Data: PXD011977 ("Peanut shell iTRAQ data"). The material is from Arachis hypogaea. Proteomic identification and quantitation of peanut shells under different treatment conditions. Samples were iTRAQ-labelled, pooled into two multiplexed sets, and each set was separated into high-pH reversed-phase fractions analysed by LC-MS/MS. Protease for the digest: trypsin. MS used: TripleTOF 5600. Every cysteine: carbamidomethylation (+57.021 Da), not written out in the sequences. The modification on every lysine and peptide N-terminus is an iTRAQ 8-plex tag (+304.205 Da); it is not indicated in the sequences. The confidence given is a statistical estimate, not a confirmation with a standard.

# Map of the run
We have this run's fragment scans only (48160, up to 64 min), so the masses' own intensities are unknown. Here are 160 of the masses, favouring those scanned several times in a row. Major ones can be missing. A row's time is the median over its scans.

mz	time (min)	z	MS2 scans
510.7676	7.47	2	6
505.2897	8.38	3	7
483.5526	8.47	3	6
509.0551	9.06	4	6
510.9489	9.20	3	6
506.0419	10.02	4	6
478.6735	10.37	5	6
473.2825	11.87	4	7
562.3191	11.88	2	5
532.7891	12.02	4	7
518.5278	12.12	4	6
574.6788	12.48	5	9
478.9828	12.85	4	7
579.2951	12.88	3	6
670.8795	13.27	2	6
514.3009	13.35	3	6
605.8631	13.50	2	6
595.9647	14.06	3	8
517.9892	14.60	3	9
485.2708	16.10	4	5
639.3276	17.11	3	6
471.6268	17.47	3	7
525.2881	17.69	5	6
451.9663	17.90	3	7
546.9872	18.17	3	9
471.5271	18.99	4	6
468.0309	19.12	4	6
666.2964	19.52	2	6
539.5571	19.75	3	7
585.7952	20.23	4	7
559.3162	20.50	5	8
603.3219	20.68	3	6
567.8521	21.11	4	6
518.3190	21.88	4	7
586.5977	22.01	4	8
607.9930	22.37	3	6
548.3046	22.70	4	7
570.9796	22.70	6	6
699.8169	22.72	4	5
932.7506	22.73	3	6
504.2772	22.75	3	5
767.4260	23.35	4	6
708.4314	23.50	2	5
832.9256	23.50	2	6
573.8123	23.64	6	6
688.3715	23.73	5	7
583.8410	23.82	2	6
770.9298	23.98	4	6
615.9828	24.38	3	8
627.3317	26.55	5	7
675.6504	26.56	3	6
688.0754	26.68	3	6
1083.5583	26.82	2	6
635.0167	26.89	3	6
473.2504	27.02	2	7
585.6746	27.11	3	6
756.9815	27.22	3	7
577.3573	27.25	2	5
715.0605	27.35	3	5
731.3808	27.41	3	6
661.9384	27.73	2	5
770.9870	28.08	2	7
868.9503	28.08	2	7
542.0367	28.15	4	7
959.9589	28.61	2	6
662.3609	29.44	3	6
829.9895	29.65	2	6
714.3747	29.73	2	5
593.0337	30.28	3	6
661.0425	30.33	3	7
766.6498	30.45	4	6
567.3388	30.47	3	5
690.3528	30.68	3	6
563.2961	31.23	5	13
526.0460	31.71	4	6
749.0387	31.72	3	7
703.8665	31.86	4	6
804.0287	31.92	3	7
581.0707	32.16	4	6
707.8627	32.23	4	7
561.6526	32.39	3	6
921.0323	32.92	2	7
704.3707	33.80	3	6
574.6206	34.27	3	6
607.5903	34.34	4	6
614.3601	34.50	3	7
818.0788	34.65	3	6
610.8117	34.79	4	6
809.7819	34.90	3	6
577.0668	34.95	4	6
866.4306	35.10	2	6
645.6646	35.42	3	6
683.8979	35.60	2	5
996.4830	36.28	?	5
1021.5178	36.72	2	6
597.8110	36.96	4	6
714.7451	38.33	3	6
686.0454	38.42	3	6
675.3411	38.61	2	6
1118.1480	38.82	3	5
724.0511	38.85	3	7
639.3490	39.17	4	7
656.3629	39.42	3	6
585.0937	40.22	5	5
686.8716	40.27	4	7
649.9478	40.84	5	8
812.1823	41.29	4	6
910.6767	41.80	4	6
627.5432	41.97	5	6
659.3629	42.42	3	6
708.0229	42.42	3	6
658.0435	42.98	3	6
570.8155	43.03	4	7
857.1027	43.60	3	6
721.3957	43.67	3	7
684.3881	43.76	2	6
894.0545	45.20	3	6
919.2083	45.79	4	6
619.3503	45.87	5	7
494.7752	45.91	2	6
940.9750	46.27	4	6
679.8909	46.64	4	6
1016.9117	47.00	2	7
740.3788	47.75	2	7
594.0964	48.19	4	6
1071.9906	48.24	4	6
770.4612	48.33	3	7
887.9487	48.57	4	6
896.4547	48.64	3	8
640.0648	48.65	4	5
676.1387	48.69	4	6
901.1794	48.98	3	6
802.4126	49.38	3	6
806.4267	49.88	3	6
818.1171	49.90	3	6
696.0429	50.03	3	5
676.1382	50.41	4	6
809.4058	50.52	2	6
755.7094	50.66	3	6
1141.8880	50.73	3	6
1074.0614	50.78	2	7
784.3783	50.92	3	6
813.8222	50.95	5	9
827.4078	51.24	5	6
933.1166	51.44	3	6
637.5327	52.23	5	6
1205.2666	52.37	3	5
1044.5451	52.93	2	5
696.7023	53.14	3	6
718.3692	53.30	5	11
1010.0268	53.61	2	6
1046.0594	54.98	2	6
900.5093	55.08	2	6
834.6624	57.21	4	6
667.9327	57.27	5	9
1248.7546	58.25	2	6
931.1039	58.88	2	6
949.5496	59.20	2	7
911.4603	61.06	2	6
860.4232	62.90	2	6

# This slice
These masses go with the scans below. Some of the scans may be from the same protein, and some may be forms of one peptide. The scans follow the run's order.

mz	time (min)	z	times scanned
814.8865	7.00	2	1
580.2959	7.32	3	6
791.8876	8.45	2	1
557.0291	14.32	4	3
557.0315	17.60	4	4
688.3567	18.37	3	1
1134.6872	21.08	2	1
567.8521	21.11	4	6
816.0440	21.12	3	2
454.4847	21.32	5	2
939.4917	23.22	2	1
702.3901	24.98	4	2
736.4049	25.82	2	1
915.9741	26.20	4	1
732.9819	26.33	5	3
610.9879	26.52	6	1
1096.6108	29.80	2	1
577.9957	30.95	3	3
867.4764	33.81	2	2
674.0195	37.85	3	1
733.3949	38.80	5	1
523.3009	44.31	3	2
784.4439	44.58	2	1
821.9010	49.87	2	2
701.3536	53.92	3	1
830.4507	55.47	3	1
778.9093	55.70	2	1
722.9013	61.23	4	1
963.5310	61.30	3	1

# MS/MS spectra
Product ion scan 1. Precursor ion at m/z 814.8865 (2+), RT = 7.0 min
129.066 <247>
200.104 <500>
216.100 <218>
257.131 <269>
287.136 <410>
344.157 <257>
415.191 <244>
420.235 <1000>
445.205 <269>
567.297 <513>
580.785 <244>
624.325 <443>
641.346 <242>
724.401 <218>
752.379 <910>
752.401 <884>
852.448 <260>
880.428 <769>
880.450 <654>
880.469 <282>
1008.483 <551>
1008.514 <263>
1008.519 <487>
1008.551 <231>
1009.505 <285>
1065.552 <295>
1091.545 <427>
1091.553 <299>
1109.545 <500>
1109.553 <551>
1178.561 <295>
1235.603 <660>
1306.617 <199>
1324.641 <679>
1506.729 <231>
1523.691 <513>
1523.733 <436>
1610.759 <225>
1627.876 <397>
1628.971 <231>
Leading candidate: DFGQQQTSGAQAS (prob. 99%)
Peaks accounted for: [(420.24, "b1"), (624.33, "b3"), (752.38, "b4"), (880.45, "b5"), (1008.51, "b6"), (1109.55, "b7"), (1324.64, "b10"), (1523.73, "b12"), (287.14, "y3-18"), (415.19, "y5-18"), (1091.55, "b7-18"), (1178.56, "b8-18"), (1235.60, "b9-18"), (1306.62, "b10-18"), (1506.73, "b12-17"), (852.45, "a5"), (129.07, "internal GA"), (200.10, "internal AQ"), (344.16, "internal SGAQ"), (445.21, "internal QQTS")]

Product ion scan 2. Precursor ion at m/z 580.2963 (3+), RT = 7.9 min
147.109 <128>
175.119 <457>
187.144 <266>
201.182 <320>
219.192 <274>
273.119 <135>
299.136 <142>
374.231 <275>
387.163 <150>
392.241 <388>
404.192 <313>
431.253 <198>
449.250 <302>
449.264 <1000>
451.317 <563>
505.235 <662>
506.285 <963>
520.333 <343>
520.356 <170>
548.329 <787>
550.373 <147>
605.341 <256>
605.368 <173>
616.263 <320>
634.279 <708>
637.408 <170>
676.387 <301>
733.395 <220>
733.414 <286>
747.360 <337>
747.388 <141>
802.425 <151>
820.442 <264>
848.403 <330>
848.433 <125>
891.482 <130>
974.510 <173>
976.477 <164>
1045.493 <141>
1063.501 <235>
Leading candidate: SGVQSGATLETGGDR (prob. 99%)
Peaks accounted for: [(175.12, "y1"), (404.19, "y4"), (505.24, "y5"), (634.28, "y6"), (747.36, "y7"), (848.40, "y8"), (976.48, "y10"), (1063.50, "y11"), (392.24, "b1"), (449.26, "b2"), (548.33, "b3"), (676.39, "b4"), (820.44, "b6"), (891.48, "b7"), (273.12, "y2-17"), (387.16, "y4-17"), (616.26, "y6-18"), (1045.49, "y11-18"), (431.25, "b2-18"), (802.43, "b6-18"), (974.51, "b8-18"), (520.33, "a3")]

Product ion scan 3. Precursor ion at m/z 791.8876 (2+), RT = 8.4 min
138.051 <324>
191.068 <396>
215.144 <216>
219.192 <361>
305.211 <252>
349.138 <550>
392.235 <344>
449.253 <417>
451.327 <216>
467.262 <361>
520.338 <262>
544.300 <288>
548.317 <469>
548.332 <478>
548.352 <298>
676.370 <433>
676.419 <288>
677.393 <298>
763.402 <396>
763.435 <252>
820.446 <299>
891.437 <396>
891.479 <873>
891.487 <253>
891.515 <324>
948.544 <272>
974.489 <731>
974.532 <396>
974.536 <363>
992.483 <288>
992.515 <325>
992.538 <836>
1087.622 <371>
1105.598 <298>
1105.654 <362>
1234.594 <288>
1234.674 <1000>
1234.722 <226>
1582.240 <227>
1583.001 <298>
Relative to scan 2, the neutral mass is about 156.11 Da lighter. Recurring here: that scan's b3, b6 and b7. Moved by the same mass: that scan's y5 to 349.14 (y4 here).
Leading candidate: SGVQSGATLETGGD (prob. 99%)
Peaks accounted for: [(191.07, "y2"), (349.14, "y4"), (548.33, "b3"), (763.44, "b5"), (820.45, "b6"), (891.49, "b7"), (992.54, "b8"), (1105.60, "b9"), (1234.67, "b10"), (974.53, "b8-18"), (1087.62, "b9-18"), (520.34, "a3")]

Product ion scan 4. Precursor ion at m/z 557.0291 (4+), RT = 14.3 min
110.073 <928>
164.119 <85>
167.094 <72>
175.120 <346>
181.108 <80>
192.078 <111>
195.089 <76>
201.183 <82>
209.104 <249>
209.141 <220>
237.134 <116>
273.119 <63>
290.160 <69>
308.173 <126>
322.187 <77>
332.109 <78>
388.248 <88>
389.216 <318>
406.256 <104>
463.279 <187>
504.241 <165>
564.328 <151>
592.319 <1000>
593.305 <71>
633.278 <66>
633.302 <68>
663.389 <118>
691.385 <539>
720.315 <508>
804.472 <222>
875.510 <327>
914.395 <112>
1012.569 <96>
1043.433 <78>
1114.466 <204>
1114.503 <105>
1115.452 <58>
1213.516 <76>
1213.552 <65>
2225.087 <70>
Leading candidate: TGEVIAHVAEGHSEDVDR (prob. 99%)
Peaks accounted for: [(175.12, "y1"), (389.22, "y3"), (504.24, "y4"), (633.28, "y5"), (720.32, "y6"), (914.40, "y8"), (1043.43, "y9"), (1114.47, "y10"), (1213.55, "y11"), (406.26, "b1"), (463.28, "b2"), (592.32, "b3"), (691.39, "b4"), (804.47, "b5"), (875.51, "b6"), (1012.57, "b7"), (273.12, "y2-17"), (564.33, "a3"), (2225.09, "prec"), (181.11, "internal AH-28"), (195.09, "internal GH"), (209.10, "internal AH"), (237.13, "internal HV"), (308.17, "internal AHV"), (322.19, "internal IAH"), (332.11, "internal SED"), (110.07, "immonium H")]

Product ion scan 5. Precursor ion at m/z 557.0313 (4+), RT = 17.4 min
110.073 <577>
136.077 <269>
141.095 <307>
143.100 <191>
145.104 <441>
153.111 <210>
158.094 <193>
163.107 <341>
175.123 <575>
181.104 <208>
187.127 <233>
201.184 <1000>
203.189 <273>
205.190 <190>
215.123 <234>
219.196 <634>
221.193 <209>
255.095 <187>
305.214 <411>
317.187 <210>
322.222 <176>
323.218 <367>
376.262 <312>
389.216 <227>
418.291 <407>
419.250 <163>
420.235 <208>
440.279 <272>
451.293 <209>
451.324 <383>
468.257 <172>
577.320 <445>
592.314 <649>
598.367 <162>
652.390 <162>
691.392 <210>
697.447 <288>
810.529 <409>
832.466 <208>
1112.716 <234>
The same precursor as scan 4, but 3 min later. Shared peaks include scan 4's b3, b4 and y3.
Leading candidate: TGEVIAHVAEGHSEDVDR (prob. 60%)
Peaks accounted for: [(389.22, "y3"), (592.31, "b3"), (691.39, "b4"), (158.09, "y1-17"), (110.07, "immonium H"), (305.21, "tag ion")]

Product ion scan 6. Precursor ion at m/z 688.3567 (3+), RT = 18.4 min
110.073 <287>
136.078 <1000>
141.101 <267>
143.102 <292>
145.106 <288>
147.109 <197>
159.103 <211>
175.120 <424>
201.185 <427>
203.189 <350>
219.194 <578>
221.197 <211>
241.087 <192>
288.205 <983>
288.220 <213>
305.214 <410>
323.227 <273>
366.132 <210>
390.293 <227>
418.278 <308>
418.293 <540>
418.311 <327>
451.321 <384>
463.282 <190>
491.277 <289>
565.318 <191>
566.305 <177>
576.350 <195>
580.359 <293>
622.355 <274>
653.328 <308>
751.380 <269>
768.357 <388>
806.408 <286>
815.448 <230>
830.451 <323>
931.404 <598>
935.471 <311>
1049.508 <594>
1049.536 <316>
Leading candidate: GELSDENIASYEK (prob. 99%)
Peaks accounted for: [(451.32, "y1"), (580.36, "y2"), (830.45, "y4"), (491.28, "b2"), (806.41, "b5"), (935.47, "b6"), (1049.51, "b7"), (463.28, "a2"), (136.08, "immonium Y"), (305.21, "tag ion")]

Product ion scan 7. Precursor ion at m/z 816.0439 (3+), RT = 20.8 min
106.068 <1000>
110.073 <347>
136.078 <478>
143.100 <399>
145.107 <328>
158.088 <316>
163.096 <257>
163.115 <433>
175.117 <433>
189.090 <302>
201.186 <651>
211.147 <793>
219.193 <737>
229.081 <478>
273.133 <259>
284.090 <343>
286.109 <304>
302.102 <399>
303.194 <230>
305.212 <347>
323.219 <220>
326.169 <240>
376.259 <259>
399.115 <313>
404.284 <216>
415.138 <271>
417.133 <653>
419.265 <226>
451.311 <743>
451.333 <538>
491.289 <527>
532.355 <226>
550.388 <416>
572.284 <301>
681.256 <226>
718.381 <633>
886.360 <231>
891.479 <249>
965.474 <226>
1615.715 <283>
Leading candidate: no reliable match

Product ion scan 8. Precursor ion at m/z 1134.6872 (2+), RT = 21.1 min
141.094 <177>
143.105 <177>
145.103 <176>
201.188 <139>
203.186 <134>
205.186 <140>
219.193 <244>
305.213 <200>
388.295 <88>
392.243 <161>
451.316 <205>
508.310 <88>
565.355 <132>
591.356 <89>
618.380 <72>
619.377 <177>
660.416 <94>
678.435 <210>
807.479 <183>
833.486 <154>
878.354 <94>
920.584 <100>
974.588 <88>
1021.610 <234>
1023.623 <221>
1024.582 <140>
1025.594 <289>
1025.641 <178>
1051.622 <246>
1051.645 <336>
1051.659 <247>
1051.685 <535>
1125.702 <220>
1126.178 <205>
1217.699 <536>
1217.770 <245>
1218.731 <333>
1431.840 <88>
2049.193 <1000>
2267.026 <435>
Leading candidate: SNLKPVTLELGGK (prob. 99%)
Peaks accounted for: [(451.32, "y1"), (565.36, "y3"), (678.44, "y4"), (807.48, "y5"), (920.58, "y6"), (1021.61, "y7"), (392.24, "b1"), (619.38, "b3"), (1051.66, "b4"), (1125.70, "prec-18^2+"), (1126.18, "prec-17^2+")]

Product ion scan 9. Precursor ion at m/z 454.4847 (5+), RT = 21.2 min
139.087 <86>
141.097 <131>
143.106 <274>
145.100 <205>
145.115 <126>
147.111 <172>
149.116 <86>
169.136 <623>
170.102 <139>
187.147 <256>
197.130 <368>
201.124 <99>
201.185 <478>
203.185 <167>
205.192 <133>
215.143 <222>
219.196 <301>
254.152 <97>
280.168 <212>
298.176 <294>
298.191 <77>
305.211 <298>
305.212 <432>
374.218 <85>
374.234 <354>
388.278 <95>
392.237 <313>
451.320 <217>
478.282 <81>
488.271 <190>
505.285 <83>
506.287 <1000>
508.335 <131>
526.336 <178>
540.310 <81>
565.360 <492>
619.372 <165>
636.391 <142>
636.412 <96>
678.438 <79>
Same neutral mass as scan 8, at another charge and at about the same time. Recurring here: scan 8's b1, b3, y1, y3 and y4.
Leading candidate: SNLKPVTLELGGK (prob. 99%)
Peaks accounted for: [(451.32, "y1"), (508.34, "y2"), (565.36, "y3"), (678.44, "y4"), (392.24, "b1"), (506.29, "b2"), (619.37, "b3"), (526.34, "b4^2+"), (488.27, "b2-18"), (298.18, "internal PVT"), (305.21, "tag ion")]

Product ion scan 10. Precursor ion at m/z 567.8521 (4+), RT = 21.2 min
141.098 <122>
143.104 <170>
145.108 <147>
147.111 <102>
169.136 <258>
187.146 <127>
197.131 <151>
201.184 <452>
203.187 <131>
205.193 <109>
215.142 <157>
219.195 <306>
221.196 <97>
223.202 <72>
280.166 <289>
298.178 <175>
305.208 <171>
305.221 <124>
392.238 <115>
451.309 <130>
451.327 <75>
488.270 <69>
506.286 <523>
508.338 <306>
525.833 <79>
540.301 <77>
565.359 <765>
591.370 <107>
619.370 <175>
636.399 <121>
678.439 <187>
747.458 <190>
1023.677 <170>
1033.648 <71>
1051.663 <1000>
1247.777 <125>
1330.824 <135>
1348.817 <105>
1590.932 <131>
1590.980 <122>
Same neutral mass as scan 9, in a different charge state and at about the same time. The peaks in common include that scan's b1, b2, b3, y1, y2, y3 and y4.
Leading candidate: SNLKPVTLELGGK (prob. 99%)
Peaks accounted for: [(451.33, "y1"), (508.34, "y2"), (565.36, "y3"), (678.44, "y4"), (392.24, "b1"), (506.29, "b2"), (619.37, "b3"), (1051.66, "b4"), (1247.78, "b6"), (1348.82, "b7"), (1590.98, "b9"), (488.27, "b2-18"), (1033.65, "b4-18"), (1330.82, "b7-18"), (591.37, "a3"), (1023.68, "a4"), (540.30, "internal PVTLE")]

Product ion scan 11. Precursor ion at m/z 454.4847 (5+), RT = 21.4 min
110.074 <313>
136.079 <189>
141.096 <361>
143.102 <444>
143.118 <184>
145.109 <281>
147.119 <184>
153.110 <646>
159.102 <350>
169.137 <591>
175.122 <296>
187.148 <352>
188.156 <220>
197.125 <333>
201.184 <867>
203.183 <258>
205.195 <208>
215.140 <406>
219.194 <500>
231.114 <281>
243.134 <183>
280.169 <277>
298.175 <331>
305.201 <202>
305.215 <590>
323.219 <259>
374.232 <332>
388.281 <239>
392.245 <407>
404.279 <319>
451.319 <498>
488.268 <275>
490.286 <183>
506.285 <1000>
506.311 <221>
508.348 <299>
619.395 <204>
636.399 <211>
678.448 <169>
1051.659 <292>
The same precursor as scan 9 and at about the same time. Shared peaks include that scan's b1, b2, y1 and y4.
Leading candidate: SNLKPVTLELGGK (prob. 99%)
Peaks accounted for: [(451.32, "y1"), (508.35, "y2"), (678.45, "y4"), (392.25, "b1"), (506.29, "b2"), (1051.66, "b4"), (488.27, "b2-18"), (298.18, "internal PVT"), (305.22, "tag ion")]

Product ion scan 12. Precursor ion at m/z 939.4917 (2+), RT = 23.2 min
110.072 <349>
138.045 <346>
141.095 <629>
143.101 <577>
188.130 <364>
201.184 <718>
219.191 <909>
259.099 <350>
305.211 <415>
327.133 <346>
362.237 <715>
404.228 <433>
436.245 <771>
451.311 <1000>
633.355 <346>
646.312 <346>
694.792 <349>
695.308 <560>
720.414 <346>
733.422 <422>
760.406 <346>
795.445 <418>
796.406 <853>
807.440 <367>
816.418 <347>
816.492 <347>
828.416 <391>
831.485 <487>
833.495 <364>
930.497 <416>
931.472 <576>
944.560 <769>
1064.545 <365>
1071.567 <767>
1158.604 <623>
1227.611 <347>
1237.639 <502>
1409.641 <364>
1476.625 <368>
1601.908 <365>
Leading candidate: MGNISPLTGTQGEIR (prob. 90%)
Peaks accounted for: [(760.41, "y7"), (1071.57, "y10"), (1158.60, "y11"), (436.25, "b1"), (720.41, "b4"), (807.44, "b5"), (930.50, "prec-18^2+"), (305.21, "tag ion")]

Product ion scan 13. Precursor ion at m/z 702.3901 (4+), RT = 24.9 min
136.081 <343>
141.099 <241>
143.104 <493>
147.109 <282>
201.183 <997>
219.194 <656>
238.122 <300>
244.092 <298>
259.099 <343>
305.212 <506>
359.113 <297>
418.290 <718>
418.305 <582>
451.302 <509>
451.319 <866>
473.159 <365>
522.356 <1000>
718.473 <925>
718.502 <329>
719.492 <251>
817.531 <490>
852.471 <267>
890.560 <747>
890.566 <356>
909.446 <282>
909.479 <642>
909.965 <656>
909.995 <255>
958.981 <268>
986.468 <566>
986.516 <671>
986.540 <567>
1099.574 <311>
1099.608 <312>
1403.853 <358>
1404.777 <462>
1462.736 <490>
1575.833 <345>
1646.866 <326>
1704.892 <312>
Leading candidate: IGDDAYGRPVGGIAGNVPSALAK (prob. 90%)
Peaks accounted for: [(451.32, "y1"), (522.36, "y2"), (890.56, "y6"), (418.29, "b1"), (1462.74, "b12"), (1575.83, "b13"), (1646.87, "b14"), (852.47, "b15^2+"), (909.48, "b16^2+"), (305.21, "tag ion")]

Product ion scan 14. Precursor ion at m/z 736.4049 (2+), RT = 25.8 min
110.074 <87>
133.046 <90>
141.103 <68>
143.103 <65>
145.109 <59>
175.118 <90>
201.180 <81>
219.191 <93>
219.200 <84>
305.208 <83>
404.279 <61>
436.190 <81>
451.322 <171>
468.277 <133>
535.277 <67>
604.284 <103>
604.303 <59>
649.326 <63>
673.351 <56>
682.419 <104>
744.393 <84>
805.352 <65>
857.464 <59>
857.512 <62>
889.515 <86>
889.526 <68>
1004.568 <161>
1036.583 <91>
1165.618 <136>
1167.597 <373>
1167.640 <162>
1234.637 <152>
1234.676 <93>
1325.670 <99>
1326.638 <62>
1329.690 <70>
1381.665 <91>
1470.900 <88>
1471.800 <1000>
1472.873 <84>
Leading candidate: YFLAEAQVAR (prob. 90%)
Peaks accounted for: [(175.12, "y1"), (673.35, "y6"), (744.39, "y7"), (857.46, "y8"), (1004.57, "y9"), (468.28, "b1"), (305.21, "tag ion")]

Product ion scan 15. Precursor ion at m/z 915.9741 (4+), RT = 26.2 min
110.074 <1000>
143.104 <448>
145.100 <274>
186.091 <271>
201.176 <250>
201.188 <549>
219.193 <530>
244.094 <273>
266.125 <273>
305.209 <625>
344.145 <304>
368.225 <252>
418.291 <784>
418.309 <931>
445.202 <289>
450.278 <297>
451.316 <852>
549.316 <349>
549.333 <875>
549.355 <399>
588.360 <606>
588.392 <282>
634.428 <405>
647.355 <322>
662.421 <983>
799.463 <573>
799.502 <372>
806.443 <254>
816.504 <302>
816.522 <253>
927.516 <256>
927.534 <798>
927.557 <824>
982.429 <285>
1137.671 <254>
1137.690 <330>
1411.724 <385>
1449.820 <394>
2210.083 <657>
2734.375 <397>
Leading candidate: IMIHQPLGGAQGGQTDIDIQANEMLHHK (prob. 90%)
Peaks accounted for: [(451.32, "y1"), (1411.72, "y9"), (2734.38, "y23"), (418.29, "b1"), (549.33, "b2"), (662.42, "b3"), (927.53, "b5"), (1137.67, "b7"), (634.43, "a3"), (344.15, "internal DID"), (305.21, "tag ion")]

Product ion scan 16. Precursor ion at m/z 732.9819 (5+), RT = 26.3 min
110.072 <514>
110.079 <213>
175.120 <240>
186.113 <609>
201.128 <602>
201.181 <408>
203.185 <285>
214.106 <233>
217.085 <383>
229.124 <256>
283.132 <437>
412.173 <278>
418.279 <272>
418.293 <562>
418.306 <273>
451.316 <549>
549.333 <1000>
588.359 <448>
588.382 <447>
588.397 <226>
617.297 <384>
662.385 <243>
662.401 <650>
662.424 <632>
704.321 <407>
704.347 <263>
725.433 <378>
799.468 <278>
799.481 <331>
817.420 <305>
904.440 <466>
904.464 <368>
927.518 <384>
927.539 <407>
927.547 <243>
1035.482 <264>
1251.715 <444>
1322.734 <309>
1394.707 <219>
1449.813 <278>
The same neutral mass as scan 15, in a different charge state and at about the same time. Shared peaks include that scan's b1, b2, b3, b5 and y1.
Leading candidate: IMIHQPLGGAQGGQTDIDIQANEMLHHK (prob. 90%)
Peaks accounted for: [(451.32, "y1"), (588.38, "y2"), (725.43, "y3"), (418.29, "b1"), (549.33, "b2"), (662.42, "b3"), (799.48, "b4"), (927.54, "b5"), (1251.72, "b9"), (1322.73, "b10"), (1394.71, "y9-17"), (110.07, "immonium H")]

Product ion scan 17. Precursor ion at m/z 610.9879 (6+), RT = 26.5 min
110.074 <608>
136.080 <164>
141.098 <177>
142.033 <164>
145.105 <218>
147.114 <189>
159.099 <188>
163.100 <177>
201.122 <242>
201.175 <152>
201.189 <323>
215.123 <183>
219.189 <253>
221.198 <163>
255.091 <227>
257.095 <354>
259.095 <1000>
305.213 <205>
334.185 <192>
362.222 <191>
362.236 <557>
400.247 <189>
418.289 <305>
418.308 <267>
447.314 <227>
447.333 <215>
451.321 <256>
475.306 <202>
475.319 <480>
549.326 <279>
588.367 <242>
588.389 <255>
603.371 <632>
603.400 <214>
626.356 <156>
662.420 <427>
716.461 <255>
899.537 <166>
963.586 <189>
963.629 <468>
The same neutral mass as scan 16, in a different charge state and at about the same time. Recurring here: scan 16's b1, b2, b3 and y1.
Leading candidate: IMIHQPLGGAQGGQTDIDIQANEMLHHK (prob. 60%)
Peaks accounted for: [(451.32, "y1"), (588.37, "y2"), (418.29, "b1"), (549.33, "b2"), (662.42, "b3"), (400.25, "b4^2+"), (626.36, "b9^2+"), (110.07, "immonium H"), (305.21, "tag ion")]

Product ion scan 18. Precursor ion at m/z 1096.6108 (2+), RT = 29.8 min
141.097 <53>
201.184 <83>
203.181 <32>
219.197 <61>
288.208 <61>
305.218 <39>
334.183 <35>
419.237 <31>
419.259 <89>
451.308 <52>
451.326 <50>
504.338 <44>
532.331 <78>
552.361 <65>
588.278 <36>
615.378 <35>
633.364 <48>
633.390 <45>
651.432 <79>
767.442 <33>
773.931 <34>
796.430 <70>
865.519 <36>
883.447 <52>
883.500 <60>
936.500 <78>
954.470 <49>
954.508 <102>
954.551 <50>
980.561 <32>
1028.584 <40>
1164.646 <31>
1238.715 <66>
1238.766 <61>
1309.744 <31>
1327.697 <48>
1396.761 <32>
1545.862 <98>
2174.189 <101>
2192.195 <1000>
Leading candidate: NLTYSAPLYVDVTK (prob. 99%)
Peaks accounted for: [(451.33, "y1"), (552.36, "y2"), (651.43, "y3"), (865.52, "y5"), (1028.58, "y6"), (1238.72, "y8"), (1309.74, "y9"), (1396.76, "y10"), (419.26, "b1"), (532.33, "b2"), (633.39, "b3"), (796.43, "b4"), (883.50, "b5"), (954.51, "b6"), (1164.65, "b8"), (1327.70, "b9"), (615.38, "b3-18"), (936.50, "b6-18"), (504.34, "a2")]

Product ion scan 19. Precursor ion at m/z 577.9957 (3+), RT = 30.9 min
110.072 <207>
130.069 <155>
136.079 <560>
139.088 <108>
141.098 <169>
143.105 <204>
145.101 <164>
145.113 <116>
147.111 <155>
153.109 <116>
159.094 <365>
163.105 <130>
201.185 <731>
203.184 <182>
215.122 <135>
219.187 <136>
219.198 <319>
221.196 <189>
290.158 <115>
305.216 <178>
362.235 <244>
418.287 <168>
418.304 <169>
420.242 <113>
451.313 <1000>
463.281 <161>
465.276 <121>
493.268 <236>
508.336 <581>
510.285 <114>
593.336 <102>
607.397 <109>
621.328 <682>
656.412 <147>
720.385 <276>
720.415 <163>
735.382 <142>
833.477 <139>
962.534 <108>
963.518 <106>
Leading candidate: GMQVLEYVGK (prob. 99%)
Peaks accounted for: [(451.31, "y1"), (508.34, "y2"), (607.40, "y3"), (362.24, "b1"), (493.27, "b2"), (621.33, "b3"), (720.39, "b4"), (833.48, "b5"), (962.53, "b6"), (465.28, "a2"), (593.34, "a3")]

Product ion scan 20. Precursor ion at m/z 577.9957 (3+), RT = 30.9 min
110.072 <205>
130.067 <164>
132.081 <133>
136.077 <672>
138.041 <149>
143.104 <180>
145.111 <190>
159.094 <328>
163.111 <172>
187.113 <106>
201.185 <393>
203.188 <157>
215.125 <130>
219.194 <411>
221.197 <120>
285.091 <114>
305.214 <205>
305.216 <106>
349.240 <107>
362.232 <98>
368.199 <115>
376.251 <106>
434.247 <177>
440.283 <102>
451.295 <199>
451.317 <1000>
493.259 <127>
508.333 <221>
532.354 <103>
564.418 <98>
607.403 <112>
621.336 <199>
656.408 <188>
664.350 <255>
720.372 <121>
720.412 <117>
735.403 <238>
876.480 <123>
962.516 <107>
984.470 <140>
Same precursor as scan 19 and at about the same time. Recurring here: that scan's b1, b3, b6, y1, y2 and y3.
Leading candidate: GMQVLEYVGK (prob. 99%)
Peaks accounted for: [(451.32, "y1"), (508.33, "y2"), (607.40, "y3"), (362.23, "b1"), (621.34, "b3"), (720.41, "b4"), (962.52, "b6"), (136.08, "immonium Y"), (305.21, "tag ion")]

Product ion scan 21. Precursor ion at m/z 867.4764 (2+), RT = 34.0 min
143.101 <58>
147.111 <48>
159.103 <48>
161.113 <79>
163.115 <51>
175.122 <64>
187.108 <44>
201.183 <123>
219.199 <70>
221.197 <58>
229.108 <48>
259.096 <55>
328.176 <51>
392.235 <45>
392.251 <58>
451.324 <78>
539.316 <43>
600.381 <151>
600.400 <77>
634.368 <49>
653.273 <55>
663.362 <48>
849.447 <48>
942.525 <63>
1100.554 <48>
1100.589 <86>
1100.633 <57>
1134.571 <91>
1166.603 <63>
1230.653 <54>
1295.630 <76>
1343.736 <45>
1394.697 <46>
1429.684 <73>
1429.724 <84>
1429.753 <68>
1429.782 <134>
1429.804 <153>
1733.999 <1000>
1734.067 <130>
Leading candidate: SLEGTNLDALLQR (prob. 90%)
Peaks accounted for: [(175.12, "y1"), (600.38, "y5"), (942.53, "y8"), (1100.59, "y10"), (392.25, "b1"), (634.37, "b3"), (663.36, "y12-17^2+")]

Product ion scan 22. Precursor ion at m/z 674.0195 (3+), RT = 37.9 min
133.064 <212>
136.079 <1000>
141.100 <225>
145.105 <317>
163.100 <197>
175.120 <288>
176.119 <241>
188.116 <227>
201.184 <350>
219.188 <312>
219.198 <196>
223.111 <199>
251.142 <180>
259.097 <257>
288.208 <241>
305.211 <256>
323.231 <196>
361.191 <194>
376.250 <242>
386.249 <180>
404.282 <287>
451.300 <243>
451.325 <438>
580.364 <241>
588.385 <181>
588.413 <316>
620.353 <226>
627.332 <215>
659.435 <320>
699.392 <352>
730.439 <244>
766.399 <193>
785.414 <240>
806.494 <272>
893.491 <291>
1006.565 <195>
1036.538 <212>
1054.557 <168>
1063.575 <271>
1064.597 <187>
Leading candidate: none found

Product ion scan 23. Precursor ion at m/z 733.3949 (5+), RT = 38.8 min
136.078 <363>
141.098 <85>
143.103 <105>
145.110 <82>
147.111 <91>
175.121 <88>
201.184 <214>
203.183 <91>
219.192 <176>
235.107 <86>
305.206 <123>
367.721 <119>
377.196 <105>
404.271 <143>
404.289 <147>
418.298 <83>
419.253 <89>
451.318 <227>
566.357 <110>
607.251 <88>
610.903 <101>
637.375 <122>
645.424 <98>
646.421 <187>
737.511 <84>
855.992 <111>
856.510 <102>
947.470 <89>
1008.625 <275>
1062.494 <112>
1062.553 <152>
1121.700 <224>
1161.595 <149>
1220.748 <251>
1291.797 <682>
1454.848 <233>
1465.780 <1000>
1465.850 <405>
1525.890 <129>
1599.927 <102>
Leading candidate: KVGDLVAYAGQPMGSYAEEQILPADK (prob. 90%)
Peaks accounted for: [(451.32, "y1"), (637.38, "y3"), (367.72, "y4^2+"), (737.51, "b1"), (1008.63, "b4"), (1121.70, "b5"), (610.90, "b6^2+"), (1291.80, "b7"), (646.42, "b7^2+"), (1525.89, "b9"), (855.99, "b11^2+"), (607.25, "internal PMGSYA"), (136.08, "immonium Y")]

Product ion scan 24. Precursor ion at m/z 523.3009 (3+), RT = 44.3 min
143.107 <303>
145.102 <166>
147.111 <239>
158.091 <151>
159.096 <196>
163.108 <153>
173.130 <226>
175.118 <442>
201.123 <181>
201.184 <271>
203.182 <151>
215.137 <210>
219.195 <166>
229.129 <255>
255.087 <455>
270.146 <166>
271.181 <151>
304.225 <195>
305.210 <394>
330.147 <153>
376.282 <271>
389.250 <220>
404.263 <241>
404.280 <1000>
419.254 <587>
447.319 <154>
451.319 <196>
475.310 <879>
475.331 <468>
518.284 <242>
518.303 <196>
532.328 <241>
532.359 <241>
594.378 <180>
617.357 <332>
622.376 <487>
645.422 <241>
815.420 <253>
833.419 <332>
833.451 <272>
Leading candidate: VAFIDTVETLR (prob. 99%)
Peaks accounted for: [(175.12, "y1"), (389.25, "y3"), (518.28, "y4"), (617.36, "y5"), (833.45, "y7"), (404.28, "b1"), (475.31, "b2"), (622.38, "b3"), (158.09, "y1-17"), (271.18, "y2-17"), (815.42, "y7-18"), (376.28, "a1"), (447.32, "a2"), (594.38, "a3"), (201.12, "internal TV"), (215.14, "internal TL"), (305.21, "tag ion")]

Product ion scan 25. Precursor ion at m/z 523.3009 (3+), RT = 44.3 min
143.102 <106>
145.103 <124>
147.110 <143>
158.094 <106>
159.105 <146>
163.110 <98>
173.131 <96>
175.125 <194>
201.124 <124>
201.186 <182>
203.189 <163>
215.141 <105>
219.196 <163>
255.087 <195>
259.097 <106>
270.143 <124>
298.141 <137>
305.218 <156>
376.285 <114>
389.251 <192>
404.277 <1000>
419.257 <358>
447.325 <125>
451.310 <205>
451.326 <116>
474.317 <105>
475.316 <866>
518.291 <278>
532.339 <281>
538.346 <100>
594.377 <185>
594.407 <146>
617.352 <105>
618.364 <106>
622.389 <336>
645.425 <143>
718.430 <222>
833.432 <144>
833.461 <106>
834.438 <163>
The same precursor as scan 24 and at about the same time. Recurring here: scan 24's b1, b2, b3, y3, y4, y5 and y7.
Leading candidate: VAFIDTVETLR (prob. 99%)
Peaks accounted for: [(389.25, "y3"), (518.29, "y4"), (617.35, "y5"), (833.43, "y7"), (404.28, "b1"), (475.32, "b2"), (622.39, "b3"), (158.09, "y1-17"), (376.29, "a1"), (447.33, "a2"), (201.12, "internal TV")]

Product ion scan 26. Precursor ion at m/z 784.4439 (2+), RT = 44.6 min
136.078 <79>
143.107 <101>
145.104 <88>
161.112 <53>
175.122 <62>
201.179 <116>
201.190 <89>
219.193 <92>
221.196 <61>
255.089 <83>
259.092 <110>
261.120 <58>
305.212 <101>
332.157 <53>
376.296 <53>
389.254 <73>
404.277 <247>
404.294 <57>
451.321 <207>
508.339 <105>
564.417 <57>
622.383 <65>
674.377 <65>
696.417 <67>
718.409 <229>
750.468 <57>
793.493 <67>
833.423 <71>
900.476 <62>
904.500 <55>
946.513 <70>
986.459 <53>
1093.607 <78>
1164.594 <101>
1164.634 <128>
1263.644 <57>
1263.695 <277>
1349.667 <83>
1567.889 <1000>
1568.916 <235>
Same neutral mass as scan 24, in a different charge state and at about the same time. Shared peaks include scan 24's b1, b3, y1 and y3.
Leading candidate: VAFIDTVETLR (prob. 99%)
Peaks accounted for: [(175.12, "y1"), (389.25, "y3"), (718.41, "y6"), (833.42, "y7"), (946.51, "y8"), (1093.61, "y9"), (1164.63, "y10"), (404.28, "b1"), (622.38, "b3"), (1567.89, "prec"), (305.21, "tag ion")]

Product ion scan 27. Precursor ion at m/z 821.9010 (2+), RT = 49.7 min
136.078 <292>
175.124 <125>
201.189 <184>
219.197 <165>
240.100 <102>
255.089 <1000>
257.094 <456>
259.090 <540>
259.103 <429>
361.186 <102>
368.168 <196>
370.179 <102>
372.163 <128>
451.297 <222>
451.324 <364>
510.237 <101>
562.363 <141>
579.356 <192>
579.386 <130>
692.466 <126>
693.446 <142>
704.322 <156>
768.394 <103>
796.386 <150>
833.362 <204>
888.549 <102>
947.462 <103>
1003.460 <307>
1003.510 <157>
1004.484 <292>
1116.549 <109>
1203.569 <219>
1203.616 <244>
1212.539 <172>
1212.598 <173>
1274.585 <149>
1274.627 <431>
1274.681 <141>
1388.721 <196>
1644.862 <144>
Leading candidate: not identified

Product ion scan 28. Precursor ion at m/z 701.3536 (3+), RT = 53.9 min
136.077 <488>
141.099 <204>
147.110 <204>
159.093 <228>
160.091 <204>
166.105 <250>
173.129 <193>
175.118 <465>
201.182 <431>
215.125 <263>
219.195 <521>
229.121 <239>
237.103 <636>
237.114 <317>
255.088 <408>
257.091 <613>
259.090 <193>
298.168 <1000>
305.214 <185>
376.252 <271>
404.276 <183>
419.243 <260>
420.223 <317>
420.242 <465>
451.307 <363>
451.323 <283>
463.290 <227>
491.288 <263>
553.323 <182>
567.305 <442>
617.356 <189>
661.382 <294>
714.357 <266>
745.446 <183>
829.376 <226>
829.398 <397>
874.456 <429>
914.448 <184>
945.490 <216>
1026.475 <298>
Leading candidate: DFFN(deam)AGSLAEQLESIR (prob. 90%)
Peaks accounted for: [(175.12, "y1"), (617.36, "y5"), (874.46, "y7"), (945.49, "y8"), (420.24, "b1"), (567.31, "b2"), (829.40, "b4"), (1026.48, "b7-18")]

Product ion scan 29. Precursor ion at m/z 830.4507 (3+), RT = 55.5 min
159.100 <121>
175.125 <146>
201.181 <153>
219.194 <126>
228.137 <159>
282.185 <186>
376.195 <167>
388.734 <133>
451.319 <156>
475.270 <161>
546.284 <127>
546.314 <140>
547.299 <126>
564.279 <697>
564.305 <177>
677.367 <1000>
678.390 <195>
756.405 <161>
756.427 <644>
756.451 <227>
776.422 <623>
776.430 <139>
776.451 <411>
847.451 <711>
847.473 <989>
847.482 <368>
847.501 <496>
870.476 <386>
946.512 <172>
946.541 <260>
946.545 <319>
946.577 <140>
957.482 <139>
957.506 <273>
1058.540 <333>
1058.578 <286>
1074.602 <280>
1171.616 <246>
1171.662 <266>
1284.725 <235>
Leading candidate: SGDLVAVQMILTSNPLAVNSR (prob. 99%)
Peaks accounted for: [(376.20, "y3"), (475.27, "y4"), (756.43, "y7"), (870.48, "y8"), (957.51, "y9"), (1058.58, "y10"), (1171.66, "y11"), (1284.73, "y12"), (677.37, "b4"), (776.45, "b5"), (847.48, "b6"), (946.55, "b7"), (1074.60, "b8"), (546.28, "b3-18")]

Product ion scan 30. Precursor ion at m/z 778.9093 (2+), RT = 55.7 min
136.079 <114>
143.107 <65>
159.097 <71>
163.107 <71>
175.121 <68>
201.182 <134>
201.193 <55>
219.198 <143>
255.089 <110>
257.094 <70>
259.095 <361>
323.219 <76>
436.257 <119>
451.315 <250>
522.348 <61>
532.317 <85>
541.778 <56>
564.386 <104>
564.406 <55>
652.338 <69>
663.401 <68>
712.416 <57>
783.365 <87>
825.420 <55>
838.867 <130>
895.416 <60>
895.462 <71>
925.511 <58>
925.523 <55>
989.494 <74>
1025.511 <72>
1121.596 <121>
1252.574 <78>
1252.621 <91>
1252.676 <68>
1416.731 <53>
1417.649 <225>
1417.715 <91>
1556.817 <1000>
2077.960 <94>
Leading candidate: MTN(deam)MLEILMR (prob. 70%)
Peaks accounted for: [(175.12, "y1"), (1121.60, "y9"), (436.26, "b1"), (652.34, "b3"), (783.37, "b4"), (1025.51, "b6")]

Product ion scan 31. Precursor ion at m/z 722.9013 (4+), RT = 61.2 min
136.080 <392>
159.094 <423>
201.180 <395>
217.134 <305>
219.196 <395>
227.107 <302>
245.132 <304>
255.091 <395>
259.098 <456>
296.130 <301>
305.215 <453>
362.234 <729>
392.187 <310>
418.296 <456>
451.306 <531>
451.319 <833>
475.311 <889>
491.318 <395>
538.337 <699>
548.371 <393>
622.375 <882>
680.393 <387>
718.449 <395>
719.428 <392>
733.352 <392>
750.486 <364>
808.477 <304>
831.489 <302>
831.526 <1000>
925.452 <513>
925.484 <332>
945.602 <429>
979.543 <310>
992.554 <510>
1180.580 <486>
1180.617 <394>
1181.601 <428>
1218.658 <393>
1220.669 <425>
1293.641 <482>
Leading candidate: GIFWQEDIIPFFQNVVLSK (prob. 90%)
Peaks accounted for: [(451.32, "y1"), (538.34, "y2"), (750.49, "y4"), (362.23, "b1"), (475.31, "b2"), (622.38, "b3"), (808.48, "b4"), (1180.58, "b7"), (945.60, "y6-18"), (159.09, "immonium W")]

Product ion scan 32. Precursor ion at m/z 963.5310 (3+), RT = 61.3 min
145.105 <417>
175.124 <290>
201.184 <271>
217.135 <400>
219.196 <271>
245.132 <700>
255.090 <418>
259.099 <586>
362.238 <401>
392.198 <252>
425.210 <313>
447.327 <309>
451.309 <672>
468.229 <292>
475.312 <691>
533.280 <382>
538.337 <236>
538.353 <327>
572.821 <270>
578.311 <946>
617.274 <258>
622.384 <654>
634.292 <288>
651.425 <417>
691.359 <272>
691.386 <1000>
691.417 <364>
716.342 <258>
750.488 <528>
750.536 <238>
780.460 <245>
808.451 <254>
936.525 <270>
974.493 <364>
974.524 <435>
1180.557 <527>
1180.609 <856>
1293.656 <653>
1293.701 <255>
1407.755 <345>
Same neutral mass as scan 31, in a different charge state and at about the same time. Shared peaks include scan 31's b1, b2, b3, y1 and y4.
Leading candidate: GIFWQEDIIPFFQNVVLSK (prob. 99%)
Peaks accounted for: [(451.31, "y1"), (538.35, "y2"), (651.43, "y3"), (750.49, "y4"), (362.24, "b1"), (475.31, "b2"), (622.38, "b3"), (808.45, "b4"), (936.53, "b5"), (1180.61, "b7"), (1293.66, "b8"), (447.33, "a2"), (780.46, "a4"), (634.29, "internal PFFQN")]

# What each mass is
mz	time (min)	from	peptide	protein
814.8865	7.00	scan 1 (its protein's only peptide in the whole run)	DFGQQQTSGAQAS	Ahy_B10g105758 (rests on one peptide)
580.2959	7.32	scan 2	SGVQSGATLETGGDR	aldehyde dehydrogenase (NAD(+)) (A0A444ZVP7)
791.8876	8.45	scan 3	SGVQSGATLETGGD	aldehyde dehydrogenase (NAD(+)) (A0A444ZVP7)
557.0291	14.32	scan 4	TGEVIAHVAEGHSEDVDR	aldehyde dehydrogenase (NAD(+)) (A0A444ZVP7)
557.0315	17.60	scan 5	TGEVIAHVAEGHSEDVDR (uncertain)	aldehyde dehydrogenase (NAD(+)) (A0A444ZVP7), if the peptide is right
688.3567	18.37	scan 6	GELSDENIASYEK	MIF4G domain-containing protein (A0A445A0R5)
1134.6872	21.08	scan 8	SNLKPVTLELGGK	aldehyde dehydrogenase (NAD(+)) (A0A444ZVP7)
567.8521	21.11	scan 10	SNLKPVTLELGGK	aldehyde dehydrogenase (NAD(+)) (A0A444ZVP7)
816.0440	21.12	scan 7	unknown	-
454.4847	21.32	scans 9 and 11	SNLKPVTLELGGK	aldehyde dehydrogenase (NAD(+)) (A0A444ZVP7)
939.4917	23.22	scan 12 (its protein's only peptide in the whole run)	MGNISPLTGTQGEIR	Peroxidase (A0A6B9V944) (rests on one peptide)
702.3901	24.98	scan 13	IGDDAYGRPVGGIAGNVPSALAK	1,3-beta-glucan synthase (A0A445BDN6)
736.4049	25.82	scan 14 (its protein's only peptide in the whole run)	YFLAEAQVAR	60S ribosomal export protein NMD3 (A0A444ZVS1) (rests on one peptide)
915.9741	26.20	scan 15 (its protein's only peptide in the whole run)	IMIHQPLGGAQGGQTDIDIQANEMLHHK	ATP-dependent Clp protease proteolytic subunit (A0A6B9V8I4) (rests on one peptide)
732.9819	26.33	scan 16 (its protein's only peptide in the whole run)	IMIHQPLGGAQGGQTDIDIQANEMLHHK	ATP-dependent Clp protease proteolytic subunit (A0A6B9V8I4) (rests on one peptide)
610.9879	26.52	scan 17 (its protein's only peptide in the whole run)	IMIHQPLGGAQGGQTDIDIQANEMLHHK (uncertain)	ATP-dependent Clp protease proteolytic subunit (A0A6B9V8I4), if the peptide is right (rests on one peptide)
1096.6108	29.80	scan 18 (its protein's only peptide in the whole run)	NLTYSAPLYVDVTK	DNA-directed RNA polymerase subunit beta (A0A445BBG2) (rests on one peptide)
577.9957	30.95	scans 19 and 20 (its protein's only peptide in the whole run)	GMQVLEYVGK	DUF7798 domain-containing protein (A0A445B0P0) (rests on one peptide)
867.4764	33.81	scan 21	SLEGTNLDALLQR	MIF4G domain-containing protein (A0A445A0R5)
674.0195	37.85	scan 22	unknown	-
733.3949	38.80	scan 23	KVGDLVAYAGQPMGSYAEEQILPADK	Probable quinone oxidoreductase (A0A445C042)
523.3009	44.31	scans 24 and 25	VAFIDTVETLR	1,3-beta-glucan synthase (A0A445BDN6)
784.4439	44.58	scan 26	VAFIDTVETLR	1,3-beta-glucan synthase (A0A445BDN6)
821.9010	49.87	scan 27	unknown	-
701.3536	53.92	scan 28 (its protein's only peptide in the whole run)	DFFN(deam)AGSLAEQLESIR	CBM20 domain-containing protein (A0A444XTP1) (rests on one peptide)
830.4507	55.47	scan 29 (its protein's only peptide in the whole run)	SGDLVAVQMILTSNPLAVNSR	Uncharacterized protein (A0A444WVE0) (rests on one peptide)
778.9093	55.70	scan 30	MTN(deam)MLEILMR (uncertain)	MIF4G domain-containing protein (A0A445A0R5), if the peptide is right
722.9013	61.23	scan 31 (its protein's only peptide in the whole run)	GIFWQEDIIPFFQNVVLSK	UDP-arabinopyranose mutase (A0A445DB36) (rests on one peptide)
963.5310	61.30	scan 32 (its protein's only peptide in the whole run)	GIFWQEDIIPFFQNVVLSK	UDP-arabinopyranose mutase (A0A445DB36) (rests on one peptide)

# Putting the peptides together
- Scans 2, 3, 4, 8, 9, 10 and 11: 4 peptides of aldehyde dehydrogenase (NAD(+)) (Ahy_B03g062736, A0A444ZVP7). These scans cover residues 108-125, 323-335 and 422-436 of its 564 residues. Scan 5 may belong here too.
- Scans 6 and 21: 2 peptides of MIF4G domain-containing protein (Ahy_B03g065096, A0A445A0R5). These scans cover residues 270-282 and 451-463 of its 1182 residues. Scan 30 may belong here too.
- Scans 13, 24, 25 and 26: 2 peptides of 1,3-beta-glucan synthase (Ahy_A09g041747, A0A445BDN6). These scans cover residues 109-131 and 1318-1328 of its 1991 residues.